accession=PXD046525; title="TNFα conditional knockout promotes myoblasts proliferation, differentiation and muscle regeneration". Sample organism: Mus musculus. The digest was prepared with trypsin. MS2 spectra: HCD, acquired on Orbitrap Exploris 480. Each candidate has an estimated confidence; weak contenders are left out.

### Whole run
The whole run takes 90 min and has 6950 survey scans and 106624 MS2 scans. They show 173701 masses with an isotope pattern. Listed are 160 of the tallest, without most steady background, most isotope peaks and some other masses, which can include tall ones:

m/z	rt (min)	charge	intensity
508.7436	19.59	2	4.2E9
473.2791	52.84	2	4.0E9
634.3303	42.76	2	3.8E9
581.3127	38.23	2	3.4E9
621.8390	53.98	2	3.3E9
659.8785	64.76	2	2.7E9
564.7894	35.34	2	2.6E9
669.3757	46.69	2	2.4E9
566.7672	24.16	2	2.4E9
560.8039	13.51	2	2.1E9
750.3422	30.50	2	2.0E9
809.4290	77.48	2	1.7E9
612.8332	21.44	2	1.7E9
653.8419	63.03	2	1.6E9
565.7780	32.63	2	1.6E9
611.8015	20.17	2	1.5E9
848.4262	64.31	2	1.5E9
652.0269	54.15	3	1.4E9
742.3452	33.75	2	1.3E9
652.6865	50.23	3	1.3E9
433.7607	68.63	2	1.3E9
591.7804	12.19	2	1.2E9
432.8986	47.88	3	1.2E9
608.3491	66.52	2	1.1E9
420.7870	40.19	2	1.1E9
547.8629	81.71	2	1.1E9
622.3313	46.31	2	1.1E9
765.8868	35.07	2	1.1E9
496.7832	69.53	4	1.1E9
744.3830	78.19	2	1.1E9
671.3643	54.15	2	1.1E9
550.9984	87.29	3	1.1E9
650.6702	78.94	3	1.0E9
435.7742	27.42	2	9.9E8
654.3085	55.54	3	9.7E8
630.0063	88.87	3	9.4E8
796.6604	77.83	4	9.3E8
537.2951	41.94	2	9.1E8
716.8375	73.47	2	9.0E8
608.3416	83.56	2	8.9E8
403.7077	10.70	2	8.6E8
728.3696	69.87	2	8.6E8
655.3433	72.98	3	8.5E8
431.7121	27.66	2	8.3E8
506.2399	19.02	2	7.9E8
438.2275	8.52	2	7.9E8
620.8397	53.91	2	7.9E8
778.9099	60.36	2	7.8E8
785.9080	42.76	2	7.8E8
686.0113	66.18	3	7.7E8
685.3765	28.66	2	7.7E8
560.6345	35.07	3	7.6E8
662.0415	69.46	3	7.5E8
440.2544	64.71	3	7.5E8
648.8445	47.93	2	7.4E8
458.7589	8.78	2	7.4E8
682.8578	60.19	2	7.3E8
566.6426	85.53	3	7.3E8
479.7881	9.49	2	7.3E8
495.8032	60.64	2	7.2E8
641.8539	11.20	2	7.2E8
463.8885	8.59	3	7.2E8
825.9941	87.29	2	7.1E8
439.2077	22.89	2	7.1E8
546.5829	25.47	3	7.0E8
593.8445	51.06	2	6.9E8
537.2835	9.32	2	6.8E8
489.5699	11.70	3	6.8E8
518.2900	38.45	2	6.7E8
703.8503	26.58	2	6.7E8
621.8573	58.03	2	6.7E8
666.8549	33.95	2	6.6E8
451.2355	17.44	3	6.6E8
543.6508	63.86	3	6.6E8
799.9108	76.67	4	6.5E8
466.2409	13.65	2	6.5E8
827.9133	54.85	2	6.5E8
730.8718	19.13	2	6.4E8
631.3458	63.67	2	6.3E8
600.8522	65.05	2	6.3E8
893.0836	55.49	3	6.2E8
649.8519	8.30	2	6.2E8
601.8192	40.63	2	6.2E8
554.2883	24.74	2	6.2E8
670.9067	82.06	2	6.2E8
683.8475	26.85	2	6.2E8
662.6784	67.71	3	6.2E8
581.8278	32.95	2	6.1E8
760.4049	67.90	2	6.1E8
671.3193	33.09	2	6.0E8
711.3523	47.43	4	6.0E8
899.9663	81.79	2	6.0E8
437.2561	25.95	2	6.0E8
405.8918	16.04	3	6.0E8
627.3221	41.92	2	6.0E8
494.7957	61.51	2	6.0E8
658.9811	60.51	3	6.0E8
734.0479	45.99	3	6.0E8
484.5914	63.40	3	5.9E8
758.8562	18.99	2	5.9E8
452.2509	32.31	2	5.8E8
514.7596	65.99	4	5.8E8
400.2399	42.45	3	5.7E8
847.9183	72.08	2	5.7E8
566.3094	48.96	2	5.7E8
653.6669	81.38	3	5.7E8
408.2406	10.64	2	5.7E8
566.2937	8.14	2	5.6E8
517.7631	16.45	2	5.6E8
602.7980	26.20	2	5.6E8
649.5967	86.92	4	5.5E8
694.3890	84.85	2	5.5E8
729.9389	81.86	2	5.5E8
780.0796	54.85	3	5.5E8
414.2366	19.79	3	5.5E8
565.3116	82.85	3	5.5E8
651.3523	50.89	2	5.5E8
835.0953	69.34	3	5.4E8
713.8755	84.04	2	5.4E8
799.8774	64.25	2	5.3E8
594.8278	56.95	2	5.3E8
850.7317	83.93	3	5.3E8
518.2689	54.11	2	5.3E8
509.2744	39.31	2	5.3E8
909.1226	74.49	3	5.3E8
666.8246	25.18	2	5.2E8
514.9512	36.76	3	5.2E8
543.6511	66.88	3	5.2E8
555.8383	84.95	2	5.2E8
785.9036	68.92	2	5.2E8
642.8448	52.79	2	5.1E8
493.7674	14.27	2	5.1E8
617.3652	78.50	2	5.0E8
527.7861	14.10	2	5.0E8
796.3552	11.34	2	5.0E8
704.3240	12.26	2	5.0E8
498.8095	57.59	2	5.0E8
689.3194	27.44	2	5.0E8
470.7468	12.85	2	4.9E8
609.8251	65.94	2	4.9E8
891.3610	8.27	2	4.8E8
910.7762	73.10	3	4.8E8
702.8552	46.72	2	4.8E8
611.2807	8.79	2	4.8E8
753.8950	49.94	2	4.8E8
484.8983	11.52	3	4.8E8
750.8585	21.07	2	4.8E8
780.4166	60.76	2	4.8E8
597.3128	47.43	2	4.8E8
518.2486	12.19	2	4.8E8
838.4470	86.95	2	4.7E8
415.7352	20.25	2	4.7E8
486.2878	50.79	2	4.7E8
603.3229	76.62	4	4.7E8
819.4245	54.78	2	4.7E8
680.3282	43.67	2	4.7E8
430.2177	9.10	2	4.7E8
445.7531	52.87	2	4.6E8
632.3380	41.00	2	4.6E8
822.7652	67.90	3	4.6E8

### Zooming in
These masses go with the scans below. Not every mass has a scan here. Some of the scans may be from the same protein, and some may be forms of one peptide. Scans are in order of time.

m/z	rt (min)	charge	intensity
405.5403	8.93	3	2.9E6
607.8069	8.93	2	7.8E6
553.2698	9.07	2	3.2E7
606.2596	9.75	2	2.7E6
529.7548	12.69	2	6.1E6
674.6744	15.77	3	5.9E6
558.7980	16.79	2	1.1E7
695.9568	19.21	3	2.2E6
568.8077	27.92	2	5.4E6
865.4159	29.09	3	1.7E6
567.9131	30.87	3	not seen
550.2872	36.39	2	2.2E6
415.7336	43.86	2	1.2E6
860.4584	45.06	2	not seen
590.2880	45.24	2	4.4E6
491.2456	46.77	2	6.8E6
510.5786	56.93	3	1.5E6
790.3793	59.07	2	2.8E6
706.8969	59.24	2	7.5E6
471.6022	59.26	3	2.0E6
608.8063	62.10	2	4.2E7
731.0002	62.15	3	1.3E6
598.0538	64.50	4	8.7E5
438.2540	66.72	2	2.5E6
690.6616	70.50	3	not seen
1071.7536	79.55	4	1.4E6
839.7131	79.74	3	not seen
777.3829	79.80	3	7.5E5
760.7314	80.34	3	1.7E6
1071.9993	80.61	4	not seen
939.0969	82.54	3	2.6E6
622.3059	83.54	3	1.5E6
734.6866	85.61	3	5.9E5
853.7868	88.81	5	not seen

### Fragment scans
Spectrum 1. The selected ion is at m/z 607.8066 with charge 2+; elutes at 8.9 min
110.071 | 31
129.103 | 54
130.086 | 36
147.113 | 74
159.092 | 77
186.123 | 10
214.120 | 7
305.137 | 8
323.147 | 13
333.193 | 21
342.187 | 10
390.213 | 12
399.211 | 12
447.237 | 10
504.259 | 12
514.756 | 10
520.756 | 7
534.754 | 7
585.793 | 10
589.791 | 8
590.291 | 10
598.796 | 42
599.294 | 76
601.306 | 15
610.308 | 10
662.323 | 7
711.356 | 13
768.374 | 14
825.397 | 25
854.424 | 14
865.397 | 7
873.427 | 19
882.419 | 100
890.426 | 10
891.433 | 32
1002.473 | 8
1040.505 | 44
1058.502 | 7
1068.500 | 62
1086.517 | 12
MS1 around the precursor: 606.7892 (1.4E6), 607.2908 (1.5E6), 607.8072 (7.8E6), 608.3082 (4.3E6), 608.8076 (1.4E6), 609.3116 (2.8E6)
Explained peaks:
* 147.113 = y1+ +K
* 333.193 = y2+ +W
* 390.213 = y3+ +G
* 447.237 = y4+ +G
* 504.259 = y5+ +G
* 662.323 = y7+ +GT
* 873.427 = y10+ +GPG
* 1058.502 = y13+ +GGA
* 342.187 = b4+
* 399.211 = b5+ +G
* 610.308 = b8+ +PGG
* 711.356 = b9+ +T
* 768.374 = b10+ +G
* 825.397 = b11+ +G
* 882.419 = b12+ +G
* 1068.500 = b13+ +W
* 534.754 = b13++
* 129.103 = y1-H2O+
* 130.086 = y1-NH3+
* 865.397 = b12-NH3+
* 854.424 = a12+
* 1040.505 = a13+
* 598.796 = parent-H2O++
* 599.294 = parent-NH3++
* 159.092 = imm W
Plausible peptides:
- RGGAGPGGTGGGWK - very strong, 99%

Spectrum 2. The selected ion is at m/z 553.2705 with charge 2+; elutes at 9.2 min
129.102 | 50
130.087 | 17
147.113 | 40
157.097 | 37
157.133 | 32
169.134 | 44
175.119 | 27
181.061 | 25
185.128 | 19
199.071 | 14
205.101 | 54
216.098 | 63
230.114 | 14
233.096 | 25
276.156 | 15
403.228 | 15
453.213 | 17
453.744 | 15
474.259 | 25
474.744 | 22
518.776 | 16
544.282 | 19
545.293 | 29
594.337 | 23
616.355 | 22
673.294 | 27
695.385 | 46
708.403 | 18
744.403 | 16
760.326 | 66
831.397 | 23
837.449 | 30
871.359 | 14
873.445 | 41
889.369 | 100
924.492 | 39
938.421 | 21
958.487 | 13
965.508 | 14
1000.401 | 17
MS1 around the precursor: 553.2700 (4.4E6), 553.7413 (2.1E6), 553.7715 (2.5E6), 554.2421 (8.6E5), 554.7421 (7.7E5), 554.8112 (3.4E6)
Explained peaks:
* 147.113 = y1+ +K
* 403.228 = y4+ +AAN
* 474.259 = y5+ +A
* 744.403 = y8+ +QAA
* 873.445 = y9+ +E
* 233.096 = b2+ +TM
* 129.102 = y1-H2O+
* 130.087 = y1-NH3+
* 205.101 = a2+
Plausible peptides:
- TMEQAAAAANK - very strong, 99%
Likely also present: SQESGYYDR [z=2] - y1+ 175.119, b2+ 216.098, y3+ 453.213, y5+ 673.294, y6+ 760.326, y7+ 889.369

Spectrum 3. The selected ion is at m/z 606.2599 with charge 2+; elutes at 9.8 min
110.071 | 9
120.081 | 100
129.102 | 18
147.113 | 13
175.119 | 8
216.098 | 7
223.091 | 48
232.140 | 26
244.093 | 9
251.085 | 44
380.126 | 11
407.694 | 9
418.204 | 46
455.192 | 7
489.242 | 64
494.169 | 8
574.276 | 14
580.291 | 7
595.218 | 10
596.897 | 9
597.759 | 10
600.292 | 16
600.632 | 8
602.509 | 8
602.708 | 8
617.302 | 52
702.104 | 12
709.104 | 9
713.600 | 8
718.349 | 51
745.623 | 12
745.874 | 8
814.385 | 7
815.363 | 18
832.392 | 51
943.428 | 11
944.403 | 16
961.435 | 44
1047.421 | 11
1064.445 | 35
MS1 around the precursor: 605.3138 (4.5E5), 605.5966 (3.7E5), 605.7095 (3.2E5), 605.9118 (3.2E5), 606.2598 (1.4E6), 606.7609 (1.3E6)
Explained peaks:
* 175.119 = y1+ +R
* 232.140 = y2+ +G
* 418.204 = y4+ +GE
* 489.242 = y5+ +A
* 617.302 = y6+ +Q
* 718.349 = y7+ +T
* 832.392 = y8+ +N
* 961.435 = y9+ +E
* 1064.445 = y10+ +C
* 251.085 = b2+ +FC
* 380.126 = b3+ +E
* 494.169 = b4+ +N
* 595.218 = b5+ +T
* 814.385 = y8-H2O+
* 815.363 = y8-NH3+
* 407.694 = y8-H2O++
* 943.428 = y9-H2O+
* 944.403 = y9-NH3+
* 1047.421 = y10-NH3+
* 223.091 = a2+
* 216.098 = internal-NT
* 244.093 = internal-EN
* 120.081 = imm F
Plausible peptides:
- FCENTQAGEGR - very strong, 99%

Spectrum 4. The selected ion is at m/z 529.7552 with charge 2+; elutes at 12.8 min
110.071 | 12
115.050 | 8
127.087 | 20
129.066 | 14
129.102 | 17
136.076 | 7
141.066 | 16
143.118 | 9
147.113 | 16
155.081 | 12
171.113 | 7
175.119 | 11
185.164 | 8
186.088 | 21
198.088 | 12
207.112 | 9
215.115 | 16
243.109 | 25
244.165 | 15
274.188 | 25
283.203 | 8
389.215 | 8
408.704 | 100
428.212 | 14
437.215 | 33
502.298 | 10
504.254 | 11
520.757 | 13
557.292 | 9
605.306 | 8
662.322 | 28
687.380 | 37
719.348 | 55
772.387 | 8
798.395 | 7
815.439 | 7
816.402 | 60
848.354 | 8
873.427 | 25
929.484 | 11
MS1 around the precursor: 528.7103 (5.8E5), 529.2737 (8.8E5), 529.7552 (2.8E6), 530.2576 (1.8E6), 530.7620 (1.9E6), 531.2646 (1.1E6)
Compared with scan 1, the neutral mass is about 156.10 Da lighter. Recurring here: scan 1's y1+, y5+, y7+ and y10+. Moved by the same mass: that scan's b4+ to 186.088 (b3+ here), b5+ to 243.109 (b4+ here).
Explained peaks:
* 147.113 = y1+ +K
* 504.254 = y5+
* 605.306 = y6+ +T
* 662.322 = y7+ +G
* 719.348 = y8+ +G
* 816.402 = y9+ +P
* 408.704 = y9++
* 873.427 = y10+ +G
* 437.215 = y10++
* 115.050 = b2+ +GG
* 186.088 = b3+ +A
* 243.109 = b4+ +G
* 129.102 = y1-H2O+
* 798.395 = y9-H2O+
* 428.212 = y10-H2O++
* 215.115 = a4+
* 127.087 = internal-GP-CO
* 155.081 = internal-GP
Plausible peptides:
- GGAGPGGTGGGWK - very strong, 99%
Likely also present: GAGGQGQLDVR [z=2] - b2+ 129.066, y1+ 175.119, y2+ 274.188, y3+ 389.215, y4+ 502.298, y6+ 687.380, y7+ 815.439, y9+ 929.484

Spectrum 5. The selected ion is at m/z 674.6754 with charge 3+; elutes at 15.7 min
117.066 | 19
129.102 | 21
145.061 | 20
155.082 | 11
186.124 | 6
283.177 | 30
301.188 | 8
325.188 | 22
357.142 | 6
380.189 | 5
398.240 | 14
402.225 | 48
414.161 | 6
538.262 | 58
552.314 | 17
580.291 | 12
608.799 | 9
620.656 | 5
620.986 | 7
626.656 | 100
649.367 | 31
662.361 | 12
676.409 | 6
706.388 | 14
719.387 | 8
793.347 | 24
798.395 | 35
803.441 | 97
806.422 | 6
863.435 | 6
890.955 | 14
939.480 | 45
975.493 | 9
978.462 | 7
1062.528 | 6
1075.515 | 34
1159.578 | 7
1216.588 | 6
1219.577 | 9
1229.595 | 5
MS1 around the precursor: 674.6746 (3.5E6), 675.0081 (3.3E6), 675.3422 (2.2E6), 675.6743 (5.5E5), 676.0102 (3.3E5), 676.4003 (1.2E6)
Explained peaks:
* 301.188 = y3+ +PGK
* 398.240 = y4+ +P
* 552.314 = y6+ +PG
* 649.367 = y7+ +P
* 325.188 = y7++
* 706.388 = y8+ +G
* 803.441 = y9+ +P
* 402.225 = y9++
* 975.493 = y11+ +GD
* 1062.528 = y12+ +S
* 1159.578 = y13+ +P
* 580.291 = y13++
* 1216.588 = y14+ +G
* 608.799 = y14++
* 798.395 = y18++
* 890.955 = y20++ +GK
* 939.480 = y21++ +P
* 626.656 = y21+++
* 145.061 = b2+ +GS
* 806.422 = b9+
* 863.435 = b10+ +G
* 1219.577 = b14+
* 129.102 = y1-H2O+
* 186.124 = y2-H2O+
* 283.177 = y3-H2O+
* 117.066 = a2+
* 155.082 = internal-PG
* 357.142 = internal-PSGD
Plausible peptides:
- GSPGKPGPQGPSGDPGPPGPPGK - very strong, 99%

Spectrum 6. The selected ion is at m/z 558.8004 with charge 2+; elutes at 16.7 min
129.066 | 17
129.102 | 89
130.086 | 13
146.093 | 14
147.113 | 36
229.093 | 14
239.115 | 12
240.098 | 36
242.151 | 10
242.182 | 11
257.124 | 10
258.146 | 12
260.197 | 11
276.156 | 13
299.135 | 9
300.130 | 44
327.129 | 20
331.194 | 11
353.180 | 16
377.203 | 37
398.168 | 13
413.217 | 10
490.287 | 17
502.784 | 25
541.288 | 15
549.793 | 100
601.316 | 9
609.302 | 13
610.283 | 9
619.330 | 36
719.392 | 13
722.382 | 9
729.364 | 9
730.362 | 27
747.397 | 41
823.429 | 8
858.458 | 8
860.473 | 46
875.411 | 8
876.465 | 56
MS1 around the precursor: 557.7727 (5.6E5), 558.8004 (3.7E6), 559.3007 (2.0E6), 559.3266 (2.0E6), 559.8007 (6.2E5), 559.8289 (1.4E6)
Explained peaks:
* 147.113 = y1+ +K
* 276.156 = y2+ +E
* 377.203 = y3+ +T
* 490.287 = y4+ +I
* 619.330 = y5+ +E
* 860.473 = y7+ +LQ
* 257.124 = b2+ +QQ
* 129.102 = y1-H2O+
* 130.086 = y1-NH3+
* 258.146 = y2-H2O+
* 601.316 = y5-H2O+
* 730.362 = y6-NH3+
* 239.115 = b2-H2O+
* 240.098 = b2-NH3+
* 353.180 = b3-NH3+
* 609.302 = b5-H2O+
* 610.283 = b5-NH3+
* 722.382 = b6-H2O+
* 823.429 = b7-H2O+
* 549.793 = parent-H2O++
* 242.151 = internal-QL
Plausible peptides:
- QQLQEITEK - very strong, 99%

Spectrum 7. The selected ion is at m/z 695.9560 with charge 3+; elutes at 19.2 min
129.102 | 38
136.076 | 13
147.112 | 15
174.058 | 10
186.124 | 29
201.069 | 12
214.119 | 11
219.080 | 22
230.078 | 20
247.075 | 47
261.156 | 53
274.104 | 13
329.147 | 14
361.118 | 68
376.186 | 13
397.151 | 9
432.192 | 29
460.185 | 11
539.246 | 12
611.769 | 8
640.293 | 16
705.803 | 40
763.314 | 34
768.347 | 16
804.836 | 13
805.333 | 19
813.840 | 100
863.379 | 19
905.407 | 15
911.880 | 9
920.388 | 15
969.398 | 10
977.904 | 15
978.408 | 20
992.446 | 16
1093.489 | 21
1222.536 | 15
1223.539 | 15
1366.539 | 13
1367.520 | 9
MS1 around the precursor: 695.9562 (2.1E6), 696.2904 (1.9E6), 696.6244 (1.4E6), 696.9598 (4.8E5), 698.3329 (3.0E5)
Explained peaks:
* 147.112 = y1+ +K
* 261.156 = y2+ +N
* 376.186 = y3+ +D
* 539.246 = y4+ +Y
* 640.293 = y5+ +T
* 768.347 = y6+ +Q
* 905.407 = y7+ +H
* 992.446 = y8+ +S
* 1093.489 = y9+ +T
* 1222.536 = y10+ +E
* 611.769 = y10++
* 705.803 = y12++ +GM
* 763.314 = y13++ +D
* 813.840 = y14++ +T
* 863.379 = y15++ +V
* 920.388 = y16++ +N
* 977.904 = y17++ +D
* 247.075 = b2+ +MD
* 361.118 = b3+ +N
* 460.185 = b4+ +V
* 129.102 = y1-H2O+
* 804.836 = y14-H2O++
* 805.333 = y14-NH3++
* 911.880 = y16-NH3++
* 969.398 = y17-NH3++
* 219.080 = a2+
* 432.192 = a4+
* 186.124 = internal-NV-CO
* 214.119 = internal-NV
* 230.078 = internal-DN
* 274.104 = internal-TDG
* 329.147 = internal-DNV
* 136.076 = imm Y
* 978.408 = y17++ isotope
* 1223.539 = y10+ isotope
Plausible peptides:
- MDNVTDGMETSHQTYDNK - very strong, 99%

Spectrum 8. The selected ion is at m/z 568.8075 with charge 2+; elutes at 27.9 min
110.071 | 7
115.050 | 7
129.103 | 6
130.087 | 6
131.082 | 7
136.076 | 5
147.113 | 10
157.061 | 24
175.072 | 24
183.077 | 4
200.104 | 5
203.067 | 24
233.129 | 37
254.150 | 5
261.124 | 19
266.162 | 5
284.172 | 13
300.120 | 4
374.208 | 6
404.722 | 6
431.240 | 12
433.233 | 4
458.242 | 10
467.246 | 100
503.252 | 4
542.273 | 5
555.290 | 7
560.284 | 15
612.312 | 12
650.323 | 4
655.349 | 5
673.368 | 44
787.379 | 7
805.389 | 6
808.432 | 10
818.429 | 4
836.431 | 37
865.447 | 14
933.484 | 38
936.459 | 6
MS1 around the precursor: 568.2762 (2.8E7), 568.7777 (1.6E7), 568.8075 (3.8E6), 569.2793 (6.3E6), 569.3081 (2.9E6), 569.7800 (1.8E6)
Explained peaks:
* 458.242 = y4+
* 555.290 = y5+ +P
* 612.312 = y6+ +G
* 808.432 = y8+ +PV
* 404.722 = y8++
* 865.447 = y9+ +G
* 433.233 = y9++
* 254.150 = b3-H2O+
* 131.082 = a2+
* 560.284 = parent-NH3++
Plausible peptides:
- GTIGPVGPPGER - strong, 90%

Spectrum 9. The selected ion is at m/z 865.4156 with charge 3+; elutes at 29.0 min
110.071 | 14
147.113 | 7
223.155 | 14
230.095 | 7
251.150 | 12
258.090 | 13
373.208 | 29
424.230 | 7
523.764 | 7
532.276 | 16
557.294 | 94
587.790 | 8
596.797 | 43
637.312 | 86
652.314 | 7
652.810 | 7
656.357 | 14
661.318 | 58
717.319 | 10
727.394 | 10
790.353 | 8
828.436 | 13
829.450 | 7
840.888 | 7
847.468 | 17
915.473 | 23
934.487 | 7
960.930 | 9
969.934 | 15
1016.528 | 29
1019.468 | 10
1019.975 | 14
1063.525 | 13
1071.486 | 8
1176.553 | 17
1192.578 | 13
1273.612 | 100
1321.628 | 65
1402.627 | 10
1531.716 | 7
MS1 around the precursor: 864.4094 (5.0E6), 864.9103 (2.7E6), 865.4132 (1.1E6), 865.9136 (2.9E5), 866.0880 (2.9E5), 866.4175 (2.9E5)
Explained peaks:
* 147.113 = y1+ +K
* 373.208 = y3+ +PE
* 557.294 = y5+ +PS
* 656.357 = y6+ +V
* 727.394 = y7+ +A
* 828.436 = y8+ +T
* 915.473 = y9+ +S
* 1016.528 = y10+ +T
* 1176.553 = y11+ +C(+57.02)
* 1273.612 = y12+ +P
* 637.312 = y12++
* 1402.627 = y13+ +E
* 1531.716 = y14+ +E
* 251.150 = b2+ +HI
* 847.468 = b7+
* 424.230 = b7++
* 934.487 = b8+ +S
* 1063.525 = b9+ +E
* 532.276 = b9++
* 1192.578 = b10+ +E
* 596.797 = b10++
* 1321.628 = b11+ +E
* 661.318 = b11++
* 969.934 = b17++
* 1019.468 = b18++ +V
* 829.450 = b7-H2O+
* 523.764 = b9-NH3++
* 587.790 = b10-H2O++
* 652.314 = b11-H2O++
* 652.810 = b11-NH3++
* 960.930 = b17-H2O++
* 223.155 = a2+
* 230.095 = internal-PC(+57.02)-CO
* 258.090 = internal-PC(+57.02)
* 110.071 = imm H
* 1019.975 = b18++ isotope
Plausible peptides:
- HIKEEPLSEEEPC(+57.02)TSTAVPSPEK - very strong, 99%

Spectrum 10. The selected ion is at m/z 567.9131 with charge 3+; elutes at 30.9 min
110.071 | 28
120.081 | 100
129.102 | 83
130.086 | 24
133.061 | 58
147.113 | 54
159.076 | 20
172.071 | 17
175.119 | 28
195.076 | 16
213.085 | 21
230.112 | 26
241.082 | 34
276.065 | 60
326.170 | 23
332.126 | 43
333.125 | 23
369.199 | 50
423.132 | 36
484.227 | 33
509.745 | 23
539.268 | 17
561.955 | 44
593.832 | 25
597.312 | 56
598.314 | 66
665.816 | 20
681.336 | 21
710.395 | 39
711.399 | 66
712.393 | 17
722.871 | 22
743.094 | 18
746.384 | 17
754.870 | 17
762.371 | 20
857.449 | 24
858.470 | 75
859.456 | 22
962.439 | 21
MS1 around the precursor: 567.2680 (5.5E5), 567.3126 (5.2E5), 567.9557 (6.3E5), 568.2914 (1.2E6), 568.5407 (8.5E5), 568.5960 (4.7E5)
Explained peaks:
* 175.119 = y1+ +R
Plausible peptides:
- QVSSEC(+57.02)QGEMLDYR - weak, 60%

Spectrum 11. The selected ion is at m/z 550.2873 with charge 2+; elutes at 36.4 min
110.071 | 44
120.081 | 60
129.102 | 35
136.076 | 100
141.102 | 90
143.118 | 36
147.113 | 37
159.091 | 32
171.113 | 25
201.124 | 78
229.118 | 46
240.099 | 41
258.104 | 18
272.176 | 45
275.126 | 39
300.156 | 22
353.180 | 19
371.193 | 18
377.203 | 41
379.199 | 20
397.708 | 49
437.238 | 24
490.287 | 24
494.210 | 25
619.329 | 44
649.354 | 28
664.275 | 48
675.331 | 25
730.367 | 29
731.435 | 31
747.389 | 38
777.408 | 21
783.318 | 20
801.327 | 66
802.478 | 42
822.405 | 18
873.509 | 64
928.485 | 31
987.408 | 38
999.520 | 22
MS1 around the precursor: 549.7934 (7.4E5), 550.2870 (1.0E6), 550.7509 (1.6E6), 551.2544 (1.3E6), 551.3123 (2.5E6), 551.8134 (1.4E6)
Against scan 6, the neutral mass is about 17.03 Da lighter. Recurring here: that scan's y1+, y3+, y4+ and y5+. Shifted by that mass: that scan's b2+ to 240.099.
Explained peaks:
* 147.113 = y1+ +K
* 377.203 = y3+ +TE
* 490.287 = y4+ +I
* 619.329 = y5+ +E
* 747.389 = y6+ +Q
* 240.099 = b2+ +(-17.03)-QQ
* 353.180 = b3+ +L
* 129.102 = y1-H2O+
* 730.367 = y6-NH3+
Plausible peptides:
- (-17.03)-QQLQEITEK - very strong, 99%

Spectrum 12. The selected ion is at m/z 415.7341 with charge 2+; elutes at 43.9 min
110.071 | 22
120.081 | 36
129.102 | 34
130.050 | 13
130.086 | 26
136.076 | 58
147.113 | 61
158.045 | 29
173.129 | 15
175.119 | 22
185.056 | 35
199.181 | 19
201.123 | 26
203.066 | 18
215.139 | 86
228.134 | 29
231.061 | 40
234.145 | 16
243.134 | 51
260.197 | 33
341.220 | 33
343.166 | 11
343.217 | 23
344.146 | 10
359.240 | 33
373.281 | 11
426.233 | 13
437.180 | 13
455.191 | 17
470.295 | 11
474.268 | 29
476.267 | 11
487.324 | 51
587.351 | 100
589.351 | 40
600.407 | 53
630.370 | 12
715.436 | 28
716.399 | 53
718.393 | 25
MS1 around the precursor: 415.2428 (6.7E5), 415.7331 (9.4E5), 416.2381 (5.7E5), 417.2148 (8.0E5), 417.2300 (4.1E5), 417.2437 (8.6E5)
Explained peaks:
* 147.113 = y1+ +K
* 260.197 = y2+ +L
* 373.281 = y3+ +L
* 487.324 = y4+ +N
* 600.407 = y5+ +I
* 715.436 = y6+ +D
* 231.061 = b2+ +N(+0.98)D
* 344.146 = b3+ +I
* 129.102 = y1-H2O+
* 130.086 = y1-NH3+
* 470.295 = y4-NH3+
* 203.066 = a2+
* 341.220 = internal-INL
Plausible peptides:
- N(+0.98)DINLLK - very strong, 99%

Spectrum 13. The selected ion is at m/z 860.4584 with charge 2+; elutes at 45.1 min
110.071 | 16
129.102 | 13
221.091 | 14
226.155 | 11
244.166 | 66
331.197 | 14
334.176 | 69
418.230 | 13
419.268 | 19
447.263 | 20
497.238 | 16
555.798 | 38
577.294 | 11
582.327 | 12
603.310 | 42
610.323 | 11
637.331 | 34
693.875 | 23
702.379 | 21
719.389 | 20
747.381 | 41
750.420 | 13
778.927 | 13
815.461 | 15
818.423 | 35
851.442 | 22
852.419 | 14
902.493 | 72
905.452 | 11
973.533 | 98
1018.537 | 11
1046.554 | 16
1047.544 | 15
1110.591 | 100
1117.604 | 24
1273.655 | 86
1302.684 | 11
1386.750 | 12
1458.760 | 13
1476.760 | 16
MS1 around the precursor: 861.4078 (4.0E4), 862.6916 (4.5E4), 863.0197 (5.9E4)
Explained peaks:
* 244.166 = y2+ +PK
* 331.197 = y3+ +S
* 418.230 = y4+ +S
* 603.310 = y6+ +GQ
* 702.379 = y7+ +V
* 815.461 = y8+ +L
* 902.493 = y9+ +S
* 973.533 = y10+ +A
* 1110.591 = y11+ +H
* 555.798 = y11++
* 1273.655 = y12+ +Y
* 637.331 = y12++
* 1386.750 = y13+ +I
* 693.875 = y13++
* 750.420 = y14++ +L
* 778.927 = y15++ +G
* 221.091 = b2+ +YG
* 334.176 = b3+ +L
* 447.263 = b4+ +I
* 610.323 = b5+ +Y
* 747.381 = b6+ +H
* 818.423 = b7+ +A
* 905.452 = b8+ +S
* 1018.537 = b9+ +L
* 1117.604 = b10+ +V
* 1302.684 = b12+ +GQ
* 1476.760 = b14+ +SS
* 129.102 = y1-H2O+
* 226.155 = y2-H2O+
* 419.268 = a4+
* 582.327 = a5+
* 719.389 = a6+
* 851.442 = parent-H2O++
* 110.071 = imm H
Plausible peptides:
- YGLIYHASLVGQSSPK - very strong, 99%

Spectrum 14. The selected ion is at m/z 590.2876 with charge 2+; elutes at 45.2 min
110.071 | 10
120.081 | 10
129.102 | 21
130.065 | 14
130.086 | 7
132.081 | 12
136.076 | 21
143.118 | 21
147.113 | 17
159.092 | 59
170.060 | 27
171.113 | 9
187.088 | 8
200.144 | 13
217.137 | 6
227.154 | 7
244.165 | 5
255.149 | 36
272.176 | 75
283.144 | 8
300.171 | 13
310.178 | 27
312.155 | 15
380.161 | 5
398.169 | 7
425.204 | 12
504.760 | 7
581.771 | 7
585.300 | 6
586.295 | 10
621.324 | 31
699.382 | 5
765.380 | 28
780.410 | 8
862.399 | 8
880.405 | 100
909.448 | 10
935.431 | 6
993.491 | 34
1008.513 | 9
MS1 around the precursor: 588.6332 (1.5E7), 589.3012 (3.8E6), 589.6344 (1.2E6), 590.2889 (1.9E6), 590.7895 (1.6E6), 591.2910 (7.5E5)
Explained peaks:
* 147.113 = y1+ +K
* 310.178 = y2+ +Y
* 425.204 = y3+ +D
* 621.324 = y5+ +PV
* 765.380 = y7+ +GS
* 880.405 = y8+ +D
* 993.491 = y9+ +L
* 300.171 = b2+ +WL
* 129.102 = y1-H2O+
* 130.086 = y1-NH3+
* 862.399 = y8-H2O+
* 272.176 = a2+
* 581.771 = parent-NH3++
* 312.155 = internal-PVD
* 136.076 = imm Y
* 159.092 = imm W
Plausible peptides:
- WLDGSPVDYK - very strong, 99%

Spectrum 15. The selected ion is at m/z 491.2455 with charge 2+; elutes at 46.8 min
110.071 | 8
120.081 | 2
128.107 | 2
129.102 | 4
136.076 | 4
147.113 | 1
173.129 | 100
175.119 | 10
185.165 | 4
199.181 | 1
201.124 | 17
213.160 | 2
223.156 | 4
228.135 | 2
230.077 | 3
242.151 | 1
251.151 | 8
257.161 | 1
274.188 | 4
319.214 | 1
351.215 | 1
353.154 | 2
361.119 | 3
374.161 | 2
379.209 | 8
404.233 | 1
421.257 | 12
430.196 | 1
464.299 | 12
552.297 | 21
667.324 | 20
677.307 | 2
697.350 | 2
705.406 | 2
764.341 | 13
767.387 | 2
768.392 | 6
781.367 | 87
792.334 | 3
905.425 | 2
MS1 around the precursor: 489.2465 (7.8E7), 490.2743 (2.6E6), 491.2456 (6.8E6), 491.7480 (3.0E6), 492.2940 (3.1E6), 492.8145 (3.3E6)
Explained peaks:
* 175.119 = y1+ +R
* 274.188 = y2+ +V
* 421.257 = y3+ +F
* 552.297 = y4+ +M
* 667.324 = y5+ +D
* 781.367 = y6+ +N
* 201.124 = b2+ +SL
* 430.196 = b4+ +ND
* 257.161 = y2-NH3+
* 404.233 = y3-NH3+
* 764.341 = y6-NH3+
* 173.129 = a2+
* 228.135 = internal-LN
* 230.077 = internal-ND
* 361.119 = internal-NDM
* 120.081 = imm F
Plausible peptides:
- SLNDMFVR - very strong, 99%

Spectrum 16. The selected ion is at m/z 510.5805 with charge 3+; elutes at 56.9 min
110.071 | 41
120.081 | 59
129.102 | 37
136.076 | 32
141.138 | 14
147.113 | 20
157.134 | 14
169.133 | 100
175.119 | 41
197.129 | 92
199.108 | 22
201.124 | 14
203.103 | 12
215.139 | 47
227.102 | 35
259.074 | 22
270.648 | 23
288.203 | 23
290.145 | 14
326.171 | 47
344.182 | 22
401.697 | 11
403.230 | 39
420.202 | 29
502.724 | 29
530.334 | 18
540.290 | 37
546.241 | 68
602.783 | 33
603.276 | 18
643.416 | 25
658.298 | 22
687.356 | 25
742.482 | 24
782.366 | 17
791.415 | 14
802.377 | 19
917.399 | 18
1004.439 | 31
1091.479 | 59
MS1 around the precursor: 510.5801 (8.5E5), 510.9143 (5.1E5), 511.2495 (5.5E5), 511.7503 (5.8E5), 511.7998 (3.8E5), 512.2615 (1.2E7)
Explained peaks:
* 175.119 = y1+ +R
* 290.145 = y2+ +D
* 403.230 = y3+ +L
* 540.290 = y4+ +H
* 270.648 = y4++
* 687.356 = y5+ +F
* 344.182 = y5++
* 802.377 = y6+ +D
* 401.697 = y6++
* 1004.439 = y8+ +SD
* 502.724 = y8++
* 1091.479 = y9+ +S
* 546.241 = y9++
* 602.783 = y10++ +L
* 197.129 = b2+ +(+26.02)-VA
* 326.171 = b3+ +E
* 658.298 = y11-H2O++
* 169.133 = a2+
* 201.124 = internal-LS
* 110.071 = imm H
* 120.081 = imm F
Plausible peptides:
- (+26.02)-VAELSSDDFHLDR - strong, 85%

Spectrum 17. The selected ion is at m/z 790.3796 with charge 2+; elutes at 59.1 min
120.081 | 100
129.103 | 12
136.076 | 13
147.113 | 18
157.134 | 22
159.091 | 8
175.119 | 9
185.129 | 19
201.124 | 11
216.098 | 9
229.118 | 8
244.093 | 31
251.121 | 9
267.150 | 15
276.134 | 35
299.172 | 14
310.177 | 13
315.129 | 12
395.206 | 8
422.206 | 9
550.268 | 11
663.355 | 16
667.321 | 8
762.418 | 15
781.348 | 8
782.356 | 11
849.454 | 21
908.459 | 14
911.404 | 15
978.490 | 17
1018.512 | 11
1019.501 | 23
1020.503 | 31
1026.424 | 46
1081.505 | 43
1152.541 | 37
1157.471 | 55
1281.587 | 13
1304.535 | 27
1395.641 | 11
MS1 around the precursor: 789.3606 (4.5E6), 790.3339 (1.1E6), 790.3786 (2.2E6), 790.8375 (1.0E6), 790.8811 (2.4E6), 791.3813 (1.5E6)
Explained peaks:
* 147.113 = y1+ +K
* 422.206 = y4+ +TAC
* 550.268 = y5+ +Q
* 663.355 = y6+ +I
* 762.418 = y7+ +V
* 849.454 = y8+ +S
* 978.490 = y9+ +E
* 1081.505 = y10+ +C
* 1152.541 = y11+ +A
* 1281.587 = y12+ +E
* 1395.641 = y13+ +N
* 185.129 = b2+ +AL
* 299.172 = b3+ +N
* 129.103 = y1-H2O+
* 157.134 = a2+
* 315.129 = internal-NEA
Plausible peptides:
- ALNEACESVIQTACK - very strong, 99%

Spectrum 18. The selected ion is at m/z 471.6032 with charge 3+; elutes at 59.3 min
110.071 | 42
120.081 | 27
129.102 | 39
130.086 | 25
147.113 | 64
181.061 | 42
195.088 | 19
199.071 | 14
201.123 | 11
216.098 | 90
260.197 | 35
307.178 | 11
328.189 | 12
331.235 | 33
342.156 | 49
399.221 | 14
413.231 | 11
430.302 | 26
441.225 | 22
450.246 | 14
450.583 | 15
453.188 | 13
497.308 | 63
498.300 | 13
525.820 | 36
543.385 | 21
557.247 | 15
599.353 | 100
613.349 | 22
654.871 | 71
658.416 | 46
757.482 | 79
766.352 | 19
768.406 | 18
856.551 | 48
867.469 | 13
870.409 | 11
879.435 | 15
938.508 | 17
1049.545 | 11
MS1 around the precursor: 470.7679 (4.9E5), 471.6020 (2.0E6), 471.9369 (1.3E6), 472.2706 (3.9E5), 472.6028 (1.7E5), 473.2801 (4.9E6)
Explained peaks:
* 147.113 = y1+ +K
* 260.197 = y2+ +L
* 331.235 = y3+ +A
* 430.302 = y4+ +V
* 543.385 = y5+ +I
* 658.416 = y6+ +D
* 757.482 = y7+ +V
* 856.551 = y8+ +V
* 497.308 = y9++ +H
* 525.820 = y10++ +G
* 599.353 = y11++ +F
* 216.098 = b2+ +SQ
* 557.247 = b5+ +FGH
* 870.409 = b8+ +VVD
* 129.102 = y1-H2O+
* 130.086 = y1-NH3+
* 654.871 = y12-NH3++
* 199.071 = b2-NH3+
* 195.088 = internal-GH
* 328.189 = internal-VDI
* 342.156 = internal-FGH
* 399.221 = internal-DIVA
* 441.225 = internal-FGHV
* 110.071 = imm H
* 120.081 = imm F
Plausible peptides:
- SQFGHVVDIVALK - very strong, 99%

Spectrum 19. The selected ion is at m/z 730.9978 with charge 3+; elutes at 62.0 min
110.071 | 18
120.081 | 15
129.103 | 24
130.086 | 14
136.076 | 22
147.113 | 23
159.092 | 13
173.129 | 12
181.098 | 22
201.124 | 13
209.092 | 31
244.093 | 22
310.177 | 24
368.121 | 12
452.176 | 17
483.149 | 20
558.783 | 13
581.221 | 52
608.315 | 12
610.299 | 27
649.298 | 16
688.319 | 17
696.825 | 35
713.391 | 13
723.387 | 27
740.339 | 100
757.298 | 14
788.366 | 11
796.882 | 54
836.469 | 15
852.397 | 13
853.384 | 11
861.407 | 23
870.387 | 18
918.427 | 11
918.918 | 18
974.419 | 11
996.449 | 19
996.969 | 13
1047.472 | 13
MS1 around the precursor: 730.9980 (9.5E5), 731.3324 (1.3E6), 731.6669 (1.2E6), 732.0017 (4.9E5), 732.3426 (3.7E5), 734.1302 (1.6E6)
Explained peaks:
* 147.113 = y1+ +K
* 310.177 = y2+ +Y
* 610.299 = y4+ +WN
* 723.387 = y5+ +L
* 836.469 = y6+ +L
* 696.825 = y11++
* 740.339 = y12++ +S
* 796.882 = y13++ +I
* 861.407 = y14++ +E
* 918.427 = y15++ +N
* 129.103 = y1-H2O+
* 130.086 = y1-NH3+
* 788.366 = y13-NH3++
* 852.397 = y14-H2O++
* 209.092 = b2-H2O+
* 452.176 = b4-H2O+
* 581.221 = b5-H2O+
* 173.129 = internal-IS-CO
* 201.124 = internal-IS
* 244.093 = internal-EN
* 110.071 = imm H
* 136.076 = imm Y
* 159.092 = imm W
Plausible peptides:
- EPENEISSDCNHLLWNYK - very strong, 99%

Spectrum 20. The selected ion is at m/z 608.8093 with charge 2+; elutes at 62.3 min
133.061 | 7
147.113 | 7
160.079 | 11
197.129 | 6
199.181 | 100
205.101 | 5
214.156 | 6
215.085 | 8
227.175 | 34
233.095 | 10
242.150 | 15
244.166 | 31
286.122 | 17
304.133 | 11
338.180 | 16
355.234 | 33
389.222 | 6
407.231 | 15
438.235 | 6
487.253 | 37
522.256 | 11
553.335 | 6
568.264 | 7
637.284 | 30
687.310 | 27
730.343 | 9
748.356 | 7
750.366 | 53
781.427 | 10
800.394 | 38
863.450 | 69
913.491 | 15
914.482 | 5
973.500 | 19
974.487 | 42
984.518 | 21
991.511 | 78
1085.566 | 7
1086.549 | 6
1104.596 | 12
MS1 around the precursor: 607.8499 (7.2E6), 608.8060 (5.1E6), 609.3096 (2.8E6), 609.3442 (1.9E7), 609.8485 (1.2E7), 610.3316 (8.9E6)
Explained peaks:
* 338.180 = y2+ +YR
* 687.310 = y5+ +FSD
* 800.394 = y6+ +I
* 984.518 = y8+ +AI
* 1085.566 = y9+ +T
* 233.095 = b2+ +MT
* 304.133 = b3+ +A
* 215.085 = b2-H2O+
* 286.122 = b3-H2O+
* 205.101 = a2+
Plausible peptides:
- MTAIIFSDYR - very strong, 99%
Likely also present: IIQLLDDYPK [z=2] - y1+ 147.113, b2+ 227.175, y2+ 244.166, b3+ 355.234, y3+ 407.231, y4+ 522.256, y5+ 637.284, y6+ 750.366, y7+ 863.450, y8+ 991.511, y9+ 1104.596

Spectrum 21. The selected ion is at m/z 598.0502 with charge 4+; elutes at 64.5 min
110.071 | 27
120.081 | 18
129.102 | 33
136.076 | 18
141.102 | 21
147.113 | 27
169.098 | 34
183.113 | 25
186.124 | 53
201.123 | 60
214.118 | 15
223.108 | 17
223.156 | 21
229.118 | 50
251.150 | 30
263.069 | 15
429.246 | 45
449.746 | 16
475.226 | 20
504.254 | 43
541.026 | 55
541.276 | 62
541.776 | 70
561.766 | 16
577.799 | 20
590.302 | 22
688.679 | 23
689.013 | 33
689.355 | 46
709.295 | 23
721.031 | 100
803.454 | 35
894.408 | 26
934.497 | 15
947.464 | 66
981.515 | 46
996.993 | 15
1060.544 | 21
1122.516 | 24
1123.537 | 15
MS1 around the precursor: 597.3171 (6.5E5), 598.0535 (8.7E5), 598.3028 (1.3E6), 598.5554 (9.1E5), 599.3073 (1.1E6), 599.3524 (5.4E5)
Explained peaks:
* 147.113 = y1+ +K
* 709.295 = y5+
* 894.408 = y7+ +GK
* 504.254 = y8++ +L
* 1122.516 = y9+ +D
* 561.766 = y9++
* 996.993 = y16++
* 688.679 = y17+++ +A
* 721.031 = y18+++ +P
* 541.026 = y18++++
* 229.118 = b2+ +LD
* 577.799 = b10++
* 129.102 = y1-H2O+
* 201.123 = a2+
* 541.276 = y18++++ isotope
* 689.013 = y17+++ isotope
Plausible peptides:
- LDPALQDKC(+57.02)LIDLGKWC(+57.02)SEK - strong, 90%

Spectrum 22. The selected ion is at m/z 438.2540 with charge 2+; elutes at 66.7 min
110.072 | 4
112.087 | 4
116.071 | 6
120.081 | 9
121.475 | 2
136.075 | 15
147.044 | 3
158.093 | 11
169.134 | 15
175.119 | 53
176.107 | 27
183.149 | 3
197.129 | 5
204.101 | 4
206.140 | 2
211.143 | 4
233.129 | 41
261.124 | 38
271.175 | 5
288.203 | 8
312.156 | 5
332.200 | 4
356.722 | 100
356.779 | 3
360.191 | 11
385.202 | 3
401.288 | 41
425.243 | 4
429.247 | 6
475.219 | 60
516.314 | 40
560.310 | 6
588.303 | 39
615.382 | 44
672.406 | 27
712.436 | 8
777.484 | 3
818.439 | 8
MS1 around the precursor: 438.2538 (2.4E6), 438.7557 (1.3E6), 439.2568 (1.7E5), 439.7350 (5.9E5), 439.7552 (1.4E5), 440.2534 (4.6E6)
Explained peaks:
* 175.119 = y1+ +R
* 288.203 = y2+ +L
* 401.288 = y3+ +L
* 516.314 = y4+ +D
* 615.382 = y5+ +V
* 261.124 = b2+ +M(+15.99)L
* 360.191 = b3+ +V
* 475.219 = b4+ +D
* 588.303 = b5+ +L
* 158.093 = y1-NH3+
* 271.175 = y2-NH3+
* 197.129 = b2-CH4SO+
* 233.129 = a2+
* 332.200 = a3+
* 560.310 = a5+
* 429.247 = parent-H2O++
* 112.087 = imm R-NH3
Plausible peptides:
- M(+15.99)LVDLLR - weak, 50%
- YPVLVER - weak, 45%
Another sequence also explains some of the peaks.

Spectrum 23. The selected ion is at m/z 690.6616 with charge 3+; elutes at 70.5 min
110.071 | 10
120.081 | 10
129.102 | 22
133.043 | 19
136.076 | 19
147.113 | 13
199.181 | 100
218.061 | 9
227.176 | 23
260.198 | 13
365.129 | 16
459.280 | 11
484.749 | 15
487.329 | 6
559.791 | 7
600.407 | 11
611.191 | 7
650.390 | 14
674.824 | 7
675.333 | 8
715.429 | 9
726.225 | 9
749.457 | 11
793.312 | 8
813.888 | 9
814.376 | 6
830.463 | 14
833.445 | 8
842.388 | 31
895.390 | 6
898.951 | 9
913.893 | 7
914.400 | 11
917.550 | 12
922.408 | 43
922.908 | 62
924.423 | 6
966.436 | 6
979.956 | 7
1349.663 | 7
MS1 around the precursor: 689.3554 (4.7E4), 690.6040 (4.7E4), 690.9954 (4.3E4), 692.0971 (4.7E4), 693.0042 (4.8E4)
Relative to scan 12, the neutral mass is about 1239.51 Da heavier. Shared peaks include scan 12's y1+, y2+, y4+, y5+ and y6+.
Explained peaks:
* 147.113 = y1+ +K
* 260.198 = y2+ +L
* 487.329 = y4+ +NL
* 600.407 = y5+ +I
* 715.429 = y6+ +D
* 830.463 = y7+ +N(+0.98)
* 559.791 = y9++ +C(+57.02)K
* 674.824 = y11++ +DD
* 813.888 = y13++ +FM
* 842.388 = y14++ +G
* 922.408 = y15++ +C(+57.02)
* 227.176 = b2+ +LI
* 129.102 = y1-H2O+
* 913.893 = y15-NH3++
* 199.181 = a2+
* 218.061 = internal-C(+57.02)G
* 365.129 = internal-C(+57.02)GF
* 120.081 = imm F
* 133.043 = imm C(cam)
* 914.400 = y15-NH3++ isotope
* 922.908 = y15++ isotope
Plausible peptides:
- LIC(+57.02)GFMDDC(+57.02)KN(+0.98)DINLLK - very strong, 98%

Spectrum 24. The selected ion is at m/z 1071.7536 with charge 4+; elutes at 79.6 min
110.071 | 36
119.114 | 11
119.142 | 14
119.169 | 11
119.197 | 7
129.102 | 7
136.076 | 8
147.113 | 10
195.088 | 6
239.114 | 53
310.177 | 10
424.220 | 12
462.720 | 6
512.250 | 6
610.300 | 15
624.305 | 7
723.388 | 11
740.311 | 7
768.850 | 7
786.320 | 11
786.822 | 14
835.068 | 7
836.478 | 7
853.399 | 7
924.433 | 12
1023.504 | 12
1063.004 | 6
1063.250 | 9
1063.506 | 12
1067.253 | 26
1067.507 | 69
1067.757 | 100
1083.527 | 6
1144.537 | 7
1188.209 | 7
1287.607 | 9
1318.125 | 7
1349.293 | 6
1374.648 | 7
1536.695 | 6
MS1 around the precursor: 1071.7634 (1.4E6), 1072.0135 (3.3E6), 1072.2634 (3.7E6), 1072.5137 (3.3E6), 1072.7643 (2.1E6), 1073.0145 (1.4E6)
Relative to scan 19, the neutral mass is about 2093.01 Da heavier. The peaks in common include scan 19's y1+, y2+, y4+, y5+ and y6+.
Explained peaks:
* 147.113 = y1+ +K
* 310.177 = y2+ +Y
* 424.220 = y3+ +N
* 610.300 = y4+ +W
* 723.388 = y5+ +L
* 836.478 = y6+ +L
* 624.305 = y9++ +C(+57.02)NH
* 1536.695 = y12+ +SSD
* 768.850 = y12++
* 835.068 = y20+++
* 1144.537 = y28+++
* 1349.293 = y33+++
* 239.114 = b2+ +HT
* 740.311 = b6+
* 853.399 = b7+ +L
* 924.433 = b8+ +A
* 462.720 = b8++
* 1023.504 = b9+ +V
* 512.250 = b9++
* 1083.527 = b18++
* 1318.125 = b22++
* 1374.648 = b23++ +I
* 1287.607 = b32+++
* 129.102 = y1-H2O+
* 1067.253 = parent-H2O++++
* 1067.507 = parent-NH3++++
* 110.071 = imm H
* 136.076 = imm Y
* 1067.757 = parent-NH3++++ isotope
Plausible peptides:
- HTWSNNLAVLEC(+57.02)LQDVREPENEISSDC(+57.02)NHLLWNYK - strong, 90%

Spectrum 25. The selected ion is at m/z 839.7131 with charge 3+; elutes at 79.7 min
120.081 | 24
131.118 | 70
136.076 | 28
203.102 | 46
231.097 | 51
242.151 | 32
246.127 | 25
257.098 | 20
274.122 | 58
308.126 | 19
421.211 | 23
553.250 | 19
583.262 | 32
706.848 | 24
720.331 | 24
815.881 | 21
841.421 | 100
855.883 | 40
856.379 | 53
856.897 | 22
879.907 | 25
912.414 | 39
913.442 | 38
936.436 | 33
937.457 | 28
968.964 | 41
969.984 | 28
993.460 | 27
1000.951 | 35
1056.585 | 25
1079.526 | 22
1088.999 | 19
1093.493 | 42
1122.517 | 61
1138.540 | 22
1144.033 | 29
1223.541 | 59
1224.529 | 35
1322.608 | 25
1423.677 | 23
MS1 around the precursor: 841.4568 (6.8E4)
Explained peaks:
* 879.907 = y15++
* 936.436 = y16++ +L
* 1000.951 = y17++ +E
* 1093.493 = y19++ +GQ
* 1144.033 = y20++ +T
* 231.097 = b2+ +TE
* 203.102 = a2+
Plausible peptides:
- TETGQELECLQDHLDDLAVECR - weak, 60%

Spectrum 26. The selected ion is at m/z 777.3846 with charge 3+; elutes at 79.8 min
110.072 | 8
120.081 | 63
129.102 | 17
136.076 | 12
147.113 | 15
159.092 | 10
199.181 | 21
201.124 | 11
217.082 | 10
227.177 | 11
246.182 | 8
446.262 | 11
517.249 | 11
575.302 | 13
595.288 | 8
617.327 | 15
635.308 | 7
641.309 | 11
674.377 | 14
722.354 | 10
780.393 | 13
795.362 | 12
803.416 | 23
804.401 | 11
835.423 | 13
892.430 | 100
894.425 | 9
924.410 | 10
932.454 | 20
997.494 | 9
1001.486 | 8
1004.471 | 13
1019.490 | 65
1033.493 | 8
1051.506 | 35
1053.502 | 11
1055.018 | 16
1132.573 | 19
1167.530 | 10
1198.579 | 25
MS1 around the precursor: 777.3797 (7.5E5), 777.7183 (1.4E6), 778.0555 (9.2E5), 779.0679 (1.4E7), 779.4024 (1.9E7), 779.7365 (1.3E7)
Explained peaks:
* 147.113 = y1+ +K
* 246.182 = y2+ +V
* 446.262 = y4+ +AE
* 575.302 = y5+ +E
* 674.377 = y6+ +V
* 803.416 = y7+ +E
* 932.454 = y8+ +E
* 1019.490 = y9+ +S
* 1132.573 = y10+ +L
* 635.308 = b6+
* 722.354 = b7+ +S
* 835.423 = b8+ +L
* 1051.506 = b10+ +SE
* 1198.579 = b11+ +F
* 129.102 = y1-H2O+
* 1001.486 = y9-H2O+
* 1033.493 = b10-H2O+
* 517.249 = b10-H2O++
* 201.124 = internal-SL
* 217.082 = internal-SE
* 120.081 = imm F
* 136.076 = imm Y
Plausible peptides:
- KNYASASLSEFLSEEVEAEVK - very strong, 99%

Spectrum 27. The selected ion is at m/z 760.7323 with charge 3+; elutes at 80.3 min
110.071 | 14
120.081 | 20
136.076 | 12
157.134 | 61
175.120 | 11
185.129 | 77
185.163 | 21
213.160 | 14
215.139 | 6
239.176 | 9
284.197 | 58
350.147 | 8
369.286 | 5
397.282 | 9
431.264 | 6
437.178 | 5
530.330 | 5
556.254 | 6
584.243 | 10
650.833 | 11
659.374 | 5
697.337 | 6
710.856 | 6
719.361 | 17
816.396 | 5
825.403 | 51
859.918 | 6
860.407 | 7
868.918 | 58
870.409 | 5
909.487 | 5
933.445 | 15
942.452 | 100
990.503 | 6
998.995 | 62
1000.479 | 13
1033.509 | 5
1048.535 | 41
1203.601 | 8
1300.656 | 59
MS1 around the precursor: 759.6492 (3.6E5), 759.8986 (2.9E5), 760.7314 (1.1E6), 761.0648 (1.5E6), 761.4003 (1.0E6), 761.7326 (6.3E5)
Explained peaks:
* 175.120 = y1+ +R
* 530.330 = y4+ +LIE
* 659.374 = y5+ +E
* 1033.509 = y8+ +ENM
* 1203.601 = y10+ +GL
* 1300.656 = y11+ +P
* 650.833 = y11++
* 719.361 = y12++ +H
* 825.403 = y14++ +PD
* 868.918 = y15++ +S
* 942.452 = y16++ +F
* 998.995 = y17++ +L
* 1048.535 = y18++ +V
* 185.129 = b2+ +AI
* 284.197 = b3+ +V
* 397.282 = b4+ +L
* 710.856 = y12-NH3++
* 816.396 = y14-H2O++
* 859.918 = y15-H2O++
* 860.407 = y15-NH3++
* 933.445 = y16-H2O++
* 157.134 = a2+
* 369.286 = a4+
* 185.163 = internal-IV-CO
* 213.160 = internal-IV
* 350.147 = internal-PDH
* 437.178 = internal-SPDH
* 110.071 = imm H
* 120.081 = imm F
Plausible peptides:
- AIVLFSPDHPGLENMELIER - very strong, 99%

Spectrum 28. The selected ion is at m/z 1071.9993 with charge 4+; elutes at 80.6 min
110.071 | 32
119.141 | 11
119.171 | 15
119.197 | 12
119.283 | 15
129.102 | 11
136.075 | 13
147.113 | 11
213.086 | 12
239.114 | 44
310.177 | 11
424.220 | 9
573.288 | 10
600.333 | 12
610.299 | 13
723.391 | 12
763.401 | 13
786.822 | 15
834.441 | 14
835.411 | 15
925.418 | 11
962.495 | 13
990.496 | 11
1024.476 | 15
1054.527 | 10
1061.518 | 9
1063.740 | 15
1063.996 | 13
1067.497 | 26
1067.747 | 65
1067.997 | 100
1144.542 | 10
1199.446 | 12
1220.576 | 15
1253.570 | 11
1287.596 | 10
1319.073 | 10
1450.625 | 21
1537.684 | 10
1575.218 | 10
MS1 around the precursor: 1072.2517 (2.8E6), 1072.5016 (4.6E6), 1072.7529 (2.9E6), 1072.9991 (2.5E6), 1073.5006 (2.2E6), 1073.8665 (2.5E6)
Explained peaks:
* 147.113 = y1+ +K
* 310.177 = y2+ +Y
* 424.220 = y3+ +N
* 610.299 = y4+ +W
* 723.391 = y5+ +L
* 1144.542 = y28+++
* 1287.596 = y32+++
* 239.114 = b2+ +HT
* 925.418 = b8+
* 1024.476 = b9+ +V
* 129.102 = y1-H2O+
* 1067.497 = parent-H2O++++
* 1067.747 = parent-NH3++++
* 110.071 = imm H
* 136.075 = imm Y
* 1067.997 = parent-NH3++++ isotope
Plausible peptides:
- HTWSN(+0.98)NLAVLEC(+57.02)LQDVREPENEISSDC(+57.02)NHLLWNYK - weak, 45%
- HTWSNN(+0.98)LAVLEC(+57.02)LQDVREPENEISSDC(+57.02)NHLLWNYK - weak, 40%
The site of the modification is ambiguous.

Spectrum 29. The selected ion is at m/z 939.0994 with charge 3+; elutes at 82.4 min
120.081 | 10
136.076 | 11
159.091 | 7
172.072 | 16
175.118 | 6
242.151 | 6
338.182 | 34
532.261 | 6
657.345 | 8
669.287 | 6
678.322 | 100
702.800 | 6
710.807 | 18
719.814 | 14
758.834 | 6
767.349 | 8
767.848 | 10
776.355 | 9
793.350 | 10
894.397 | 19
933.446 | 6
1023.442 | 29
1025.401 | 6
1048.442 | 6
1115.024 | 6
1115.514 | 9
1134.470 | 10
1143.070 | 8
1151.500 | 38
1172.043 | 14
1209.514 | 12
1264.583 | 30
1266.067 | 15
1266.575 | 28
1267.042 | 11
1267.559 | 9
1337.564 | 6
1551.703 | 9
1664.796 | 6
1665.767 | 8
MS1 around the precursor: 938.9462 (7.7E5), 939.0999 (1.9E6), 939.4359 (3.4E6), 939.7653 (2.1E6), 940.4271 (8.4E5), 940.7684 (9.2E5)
Explained peaks: no ion series assigned
Plausible peptides: no confident match

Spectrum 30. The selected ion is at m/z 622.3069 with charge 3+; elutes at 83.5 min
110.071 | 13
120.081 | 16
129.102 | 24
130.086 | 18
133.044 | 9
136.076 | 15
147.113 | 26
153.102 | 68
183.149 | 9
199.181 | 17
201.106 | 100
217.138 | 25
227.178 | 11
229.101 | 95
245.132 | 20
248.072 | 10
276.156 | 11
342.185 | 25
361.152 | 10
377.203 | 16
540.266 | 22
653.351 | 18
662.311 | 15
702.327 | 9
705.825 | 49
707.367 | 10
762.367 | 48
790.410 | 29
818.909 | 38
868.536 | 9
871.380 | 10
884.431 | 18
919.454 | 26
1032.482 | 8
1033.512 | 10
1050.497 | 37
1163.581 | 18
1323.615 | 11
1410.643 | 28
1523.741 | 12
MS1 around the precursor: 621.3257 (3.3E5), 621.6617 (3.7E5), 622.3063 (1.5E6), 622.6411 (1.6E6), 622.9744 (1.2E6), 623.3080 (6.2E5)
Explained peaks:
* 147.113 = y1+ +K
* 276.156 = y2+ +E
* 377.203 = y3+ +T
* 540.266 = y4+ +Y
* 653.351 = y5+ +L
* 790.410 = y6+ +H
* 919.454 = y7+ +E
* 1050.497 = y8+ +M
* 1163.581 = y9+ +L
* 1323.615 = y10+ +C(+57.02)
* 662.311 = y10++
* 1410.643 = y11+ +S
* 705.825 = y11++
* 762.367 = y12++ +L
* 818.909 = y13++ +I
* 884.431 = y14++ +M
* 229.101 = b2+ +PM
* 342.185 = b3+ +I
* 702.327 = b6+ +LSC(+57.02)
* 129.102 = y1-H2O+
* 130.086 = y1-NH3+
* 1032.482 = y8-H2O+
* 201.106 = a2+
* 199.181 = internal-IL-CO
* 217.138 = internal-MI-CO
* 227.178 = internal-IL
* 245.132 = internal-MI
* 248.072 = internal-SC(+57.02)
* 361.152 = internal-LSC(+57.02)
* 110.071 = imm H
* 133.044 = imm C(cam)
* 136.076 = imm Y
Plausible peptides:
- PMILSC(+57.02)LMEHLYTEK - very strong, 99%

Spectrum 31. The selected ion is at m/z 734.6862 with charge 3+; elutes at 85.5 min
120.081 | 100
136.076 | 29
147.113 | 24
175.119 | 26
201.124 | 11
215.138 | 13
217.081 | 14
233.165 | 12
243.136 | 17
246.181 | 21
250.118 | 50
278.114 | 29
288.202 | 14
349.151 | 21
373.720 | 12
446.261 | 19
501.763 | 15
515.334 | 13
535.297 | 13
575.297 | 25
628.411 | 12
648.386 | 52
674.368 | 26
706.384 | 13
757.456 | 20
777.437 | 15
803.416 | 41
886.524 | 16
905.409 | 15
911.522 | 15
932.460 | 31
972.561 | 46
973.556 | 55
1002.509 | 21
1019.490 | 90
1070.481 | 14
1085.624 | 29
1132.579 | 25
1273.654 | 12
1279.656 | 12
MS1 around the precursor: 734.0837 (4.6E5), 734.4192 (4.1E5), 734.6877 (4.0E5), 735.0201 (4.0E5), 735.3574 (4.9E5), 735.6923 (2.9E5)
Against scan 26, this peptide measures about 128.10 Da lighter. The peaks in common include scan 26's y1+, y2+, y4+, y6+, y7+, y8+, y9+ and y10+. Moved by the same mass: that scan's b11+ to 1070.481 (b10+ here).
Explained peaks:
* 147.113 = y1+ +K
* 246.181 = y2+ +V
* 446.261 = y4+ +AE
* 674.368 = y6+ +VE
* 803.416 = y7+ +E
* 932.460 = y8+ +E
* 1019.490 = y9+ +S
* 1132.579 = y10+ +L
* 278.114 = b2+ +NY
* 349.151 = b3+ +A
* 1070.481 = b10+
* 905.409 = b9-H2O+
* 250.118 = a2+
* 201.124 = internal-SL
* 217.081 = internal-SE
* 120.081 = imm F
* 136.076 = imm Y
Plausible peptides:
- NYASASLSEFLSEEVEAEVK - very strong, 99%

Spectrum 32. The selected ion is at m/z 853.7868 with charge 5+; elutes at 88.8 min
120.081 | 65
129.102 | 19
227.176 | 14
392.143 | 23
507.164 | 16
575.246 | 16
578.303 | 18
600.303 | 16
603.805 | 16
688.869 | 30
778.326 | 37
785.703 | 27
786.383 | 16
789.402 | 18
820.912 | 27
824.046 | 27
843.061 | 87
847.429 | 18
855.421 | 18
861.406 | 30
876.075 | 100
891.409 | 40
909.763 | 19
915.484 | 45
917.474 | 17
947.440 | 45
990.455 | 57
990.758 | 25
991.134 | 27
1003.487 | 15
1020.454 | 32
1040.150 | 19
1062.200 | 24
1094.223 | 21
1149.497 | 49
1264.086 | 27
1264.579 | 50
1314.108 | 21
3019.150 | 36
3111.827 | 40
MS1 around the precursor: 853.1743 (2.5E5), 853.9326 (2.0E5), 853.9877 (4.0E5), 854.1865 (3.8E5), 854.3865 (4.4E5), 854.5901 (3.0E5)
Explained peaks:
* 861.406 = y6+
* 600.303 = y9++ +PLQ
* 1003.487 = y15++
* 785.703 = y17+++ +WY
* 824.046 = y18+++ +D
* 1264.086 = y19++ +G
* 843.061 = y19+++
* 876.075 = y20+++ +V
* 947.440 = y22+++ +DV
* 990.455 = y23+++ +E
* 778.326 = b6+
* 891.409 = b7+ +L
* 1020.454 = b8+ +E
* 1149.497 = b9+ +E
* 575.246 = b9++
* 120.081 = b2-H2O++
* 392.143 = internal-FED
* 1264.579 = y19++ isotope
Plausible peptides:
- KQC(+57.02)ETMLEEFEDVVGDWYFHHQEQPLQHFLC(+57.02)ER - strong, 90%

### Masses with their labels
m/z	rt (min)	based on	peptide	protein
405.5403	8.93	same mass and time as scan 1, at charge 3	RGGAGPGGTGGGWK	Glg1
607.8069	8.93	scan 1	RGGAGPGGTGGGWK	Glg1
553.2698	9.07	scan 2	TMEQAAAAANK	Snrpb2
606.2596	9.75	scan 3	FCENTQAGEGR	Glg1
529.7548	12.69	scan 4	GGAGPGGTGGGWK	Glg1
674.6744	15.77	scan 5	GSPGKPGPQGPSGDPGPPGPPGK	Colec12
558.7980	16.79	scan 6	QQLQEITEK	Colec12
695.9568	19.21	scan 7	MDNVTDGMETSHQTYDNK	Colec12
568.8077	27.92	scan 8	GTIGPVGPPGER	Colec12
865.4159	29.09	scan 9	HIKEEPLSEEEPC(+57.02)TSTAVPSPEK	Nop58
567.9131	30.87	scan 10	QVSSEC(+57.02)QGEMLDYR (uncertain)	Glg1, if the peptide is right
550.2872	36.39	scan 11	(-17.03)-QQLQEITEK	Colec12
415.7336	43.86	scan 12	N(+0.98)DINLLK	Glg1
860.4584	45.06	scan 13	YGLIYHASLVGQSSPK	Nop58
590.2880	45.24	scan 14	WLDGSPVDYK	Colec12
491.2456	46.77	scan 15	SLNDMFVR	Gpc6
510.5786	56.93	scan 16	(+26.02)-VAELSSDDFHLDR	Glg1
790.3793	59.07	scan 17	ALNEACESVIQTACK	Glg1
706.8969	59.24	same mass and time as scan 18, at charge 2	SQFGHVVDIVALK	Snrpb2
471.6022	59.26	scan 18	SQFGHVVDIVALK	Snrpb2
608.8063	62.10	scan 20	MTAIIFSDYR	Glg1
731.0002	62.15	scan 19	EPENEISSDCNHLLWNYK	Glg1
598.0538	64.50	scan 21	LDPALQDKC(+57.02)LIDLGKWC(+57.02)SEK	Glg1
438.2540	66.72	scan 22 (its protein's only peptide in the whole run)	M(+15.99)LVDLLR (uncertain)	Or11q2, if the peptide is right (rests on one peptide)
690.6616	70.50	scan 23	LIC(+57.02)GFMDDC(+57.02)KN(+0.98)DINLLK	Glg1
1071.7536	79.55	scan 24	HTWSNNLAVLEC(+57.02)LQDVREPENEISSDC(+57.02)NHLLWNYK	Glg1
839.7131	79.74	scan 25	TETGQELECLQDHLDDLAVECR (uncertain)	Glg1, if the peptide is right
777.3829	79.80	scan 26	KNYASASLSEFLSEEVEAEVK	Nop58
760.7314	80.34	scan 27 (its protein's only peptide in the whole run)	AIVLFSPDHPGLENMELIER	Nr2c1 (rests on one peptide)
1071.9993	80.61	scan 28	HTWSN(+0.98)NLAVLEC(+57.02)LQDVREPENEISSDC(+57.02)NHLLWNYK (site uncertain)	Glg1
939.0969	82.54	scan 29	no label	-
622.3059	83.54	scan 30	PMILSC(+57.02)LMEHLYTEK	Glg1
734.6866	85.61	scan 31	NYASASLSEFLSEEVEAEVK	Nop58
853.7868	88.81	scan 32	KQC(+57.02)ETMLEEFEDVVGDWYFHHQEQPLQHFLC(+57.02)ER	Cnpy4

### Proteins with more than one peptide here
- Scans 1, 3, 4, 12, 16, 17, 19, 20, 21, 23, 24, 28 and 30: 12 peptides of Golgi apparatus protein 1 (Glg1, Q61543). These scans cover residues 94-107, 125-159, 219-245, 294-306, 319-329, 498-512, 519-533 and 627-646 of its 1175 residues. Scans 10 and 25 may belong here too.
- Scans 2 and 18: 2 peptides of U2 small nuclear ribonucleoprotein B'' (Snrpb2, Q9CQI7). These scans cover residues 32-44 and 112-122 of its 225 residues.
- Scans 5, 6, 7, 8, 11 and 14: 5 peptides of Collectin-12 (Colec12, Q8K4Q8). These scans cover residues 65-82, 120-128, 485-496, 512-534 and 679-688 of its 742 residues.
- Scans 9, 13, 26 and 31: 4 peptides of Nucleolar protein 58 (Nop58, Q6DFW4). These scans cover residues 215-235, 338-353 and 502-524 of its 536 residues.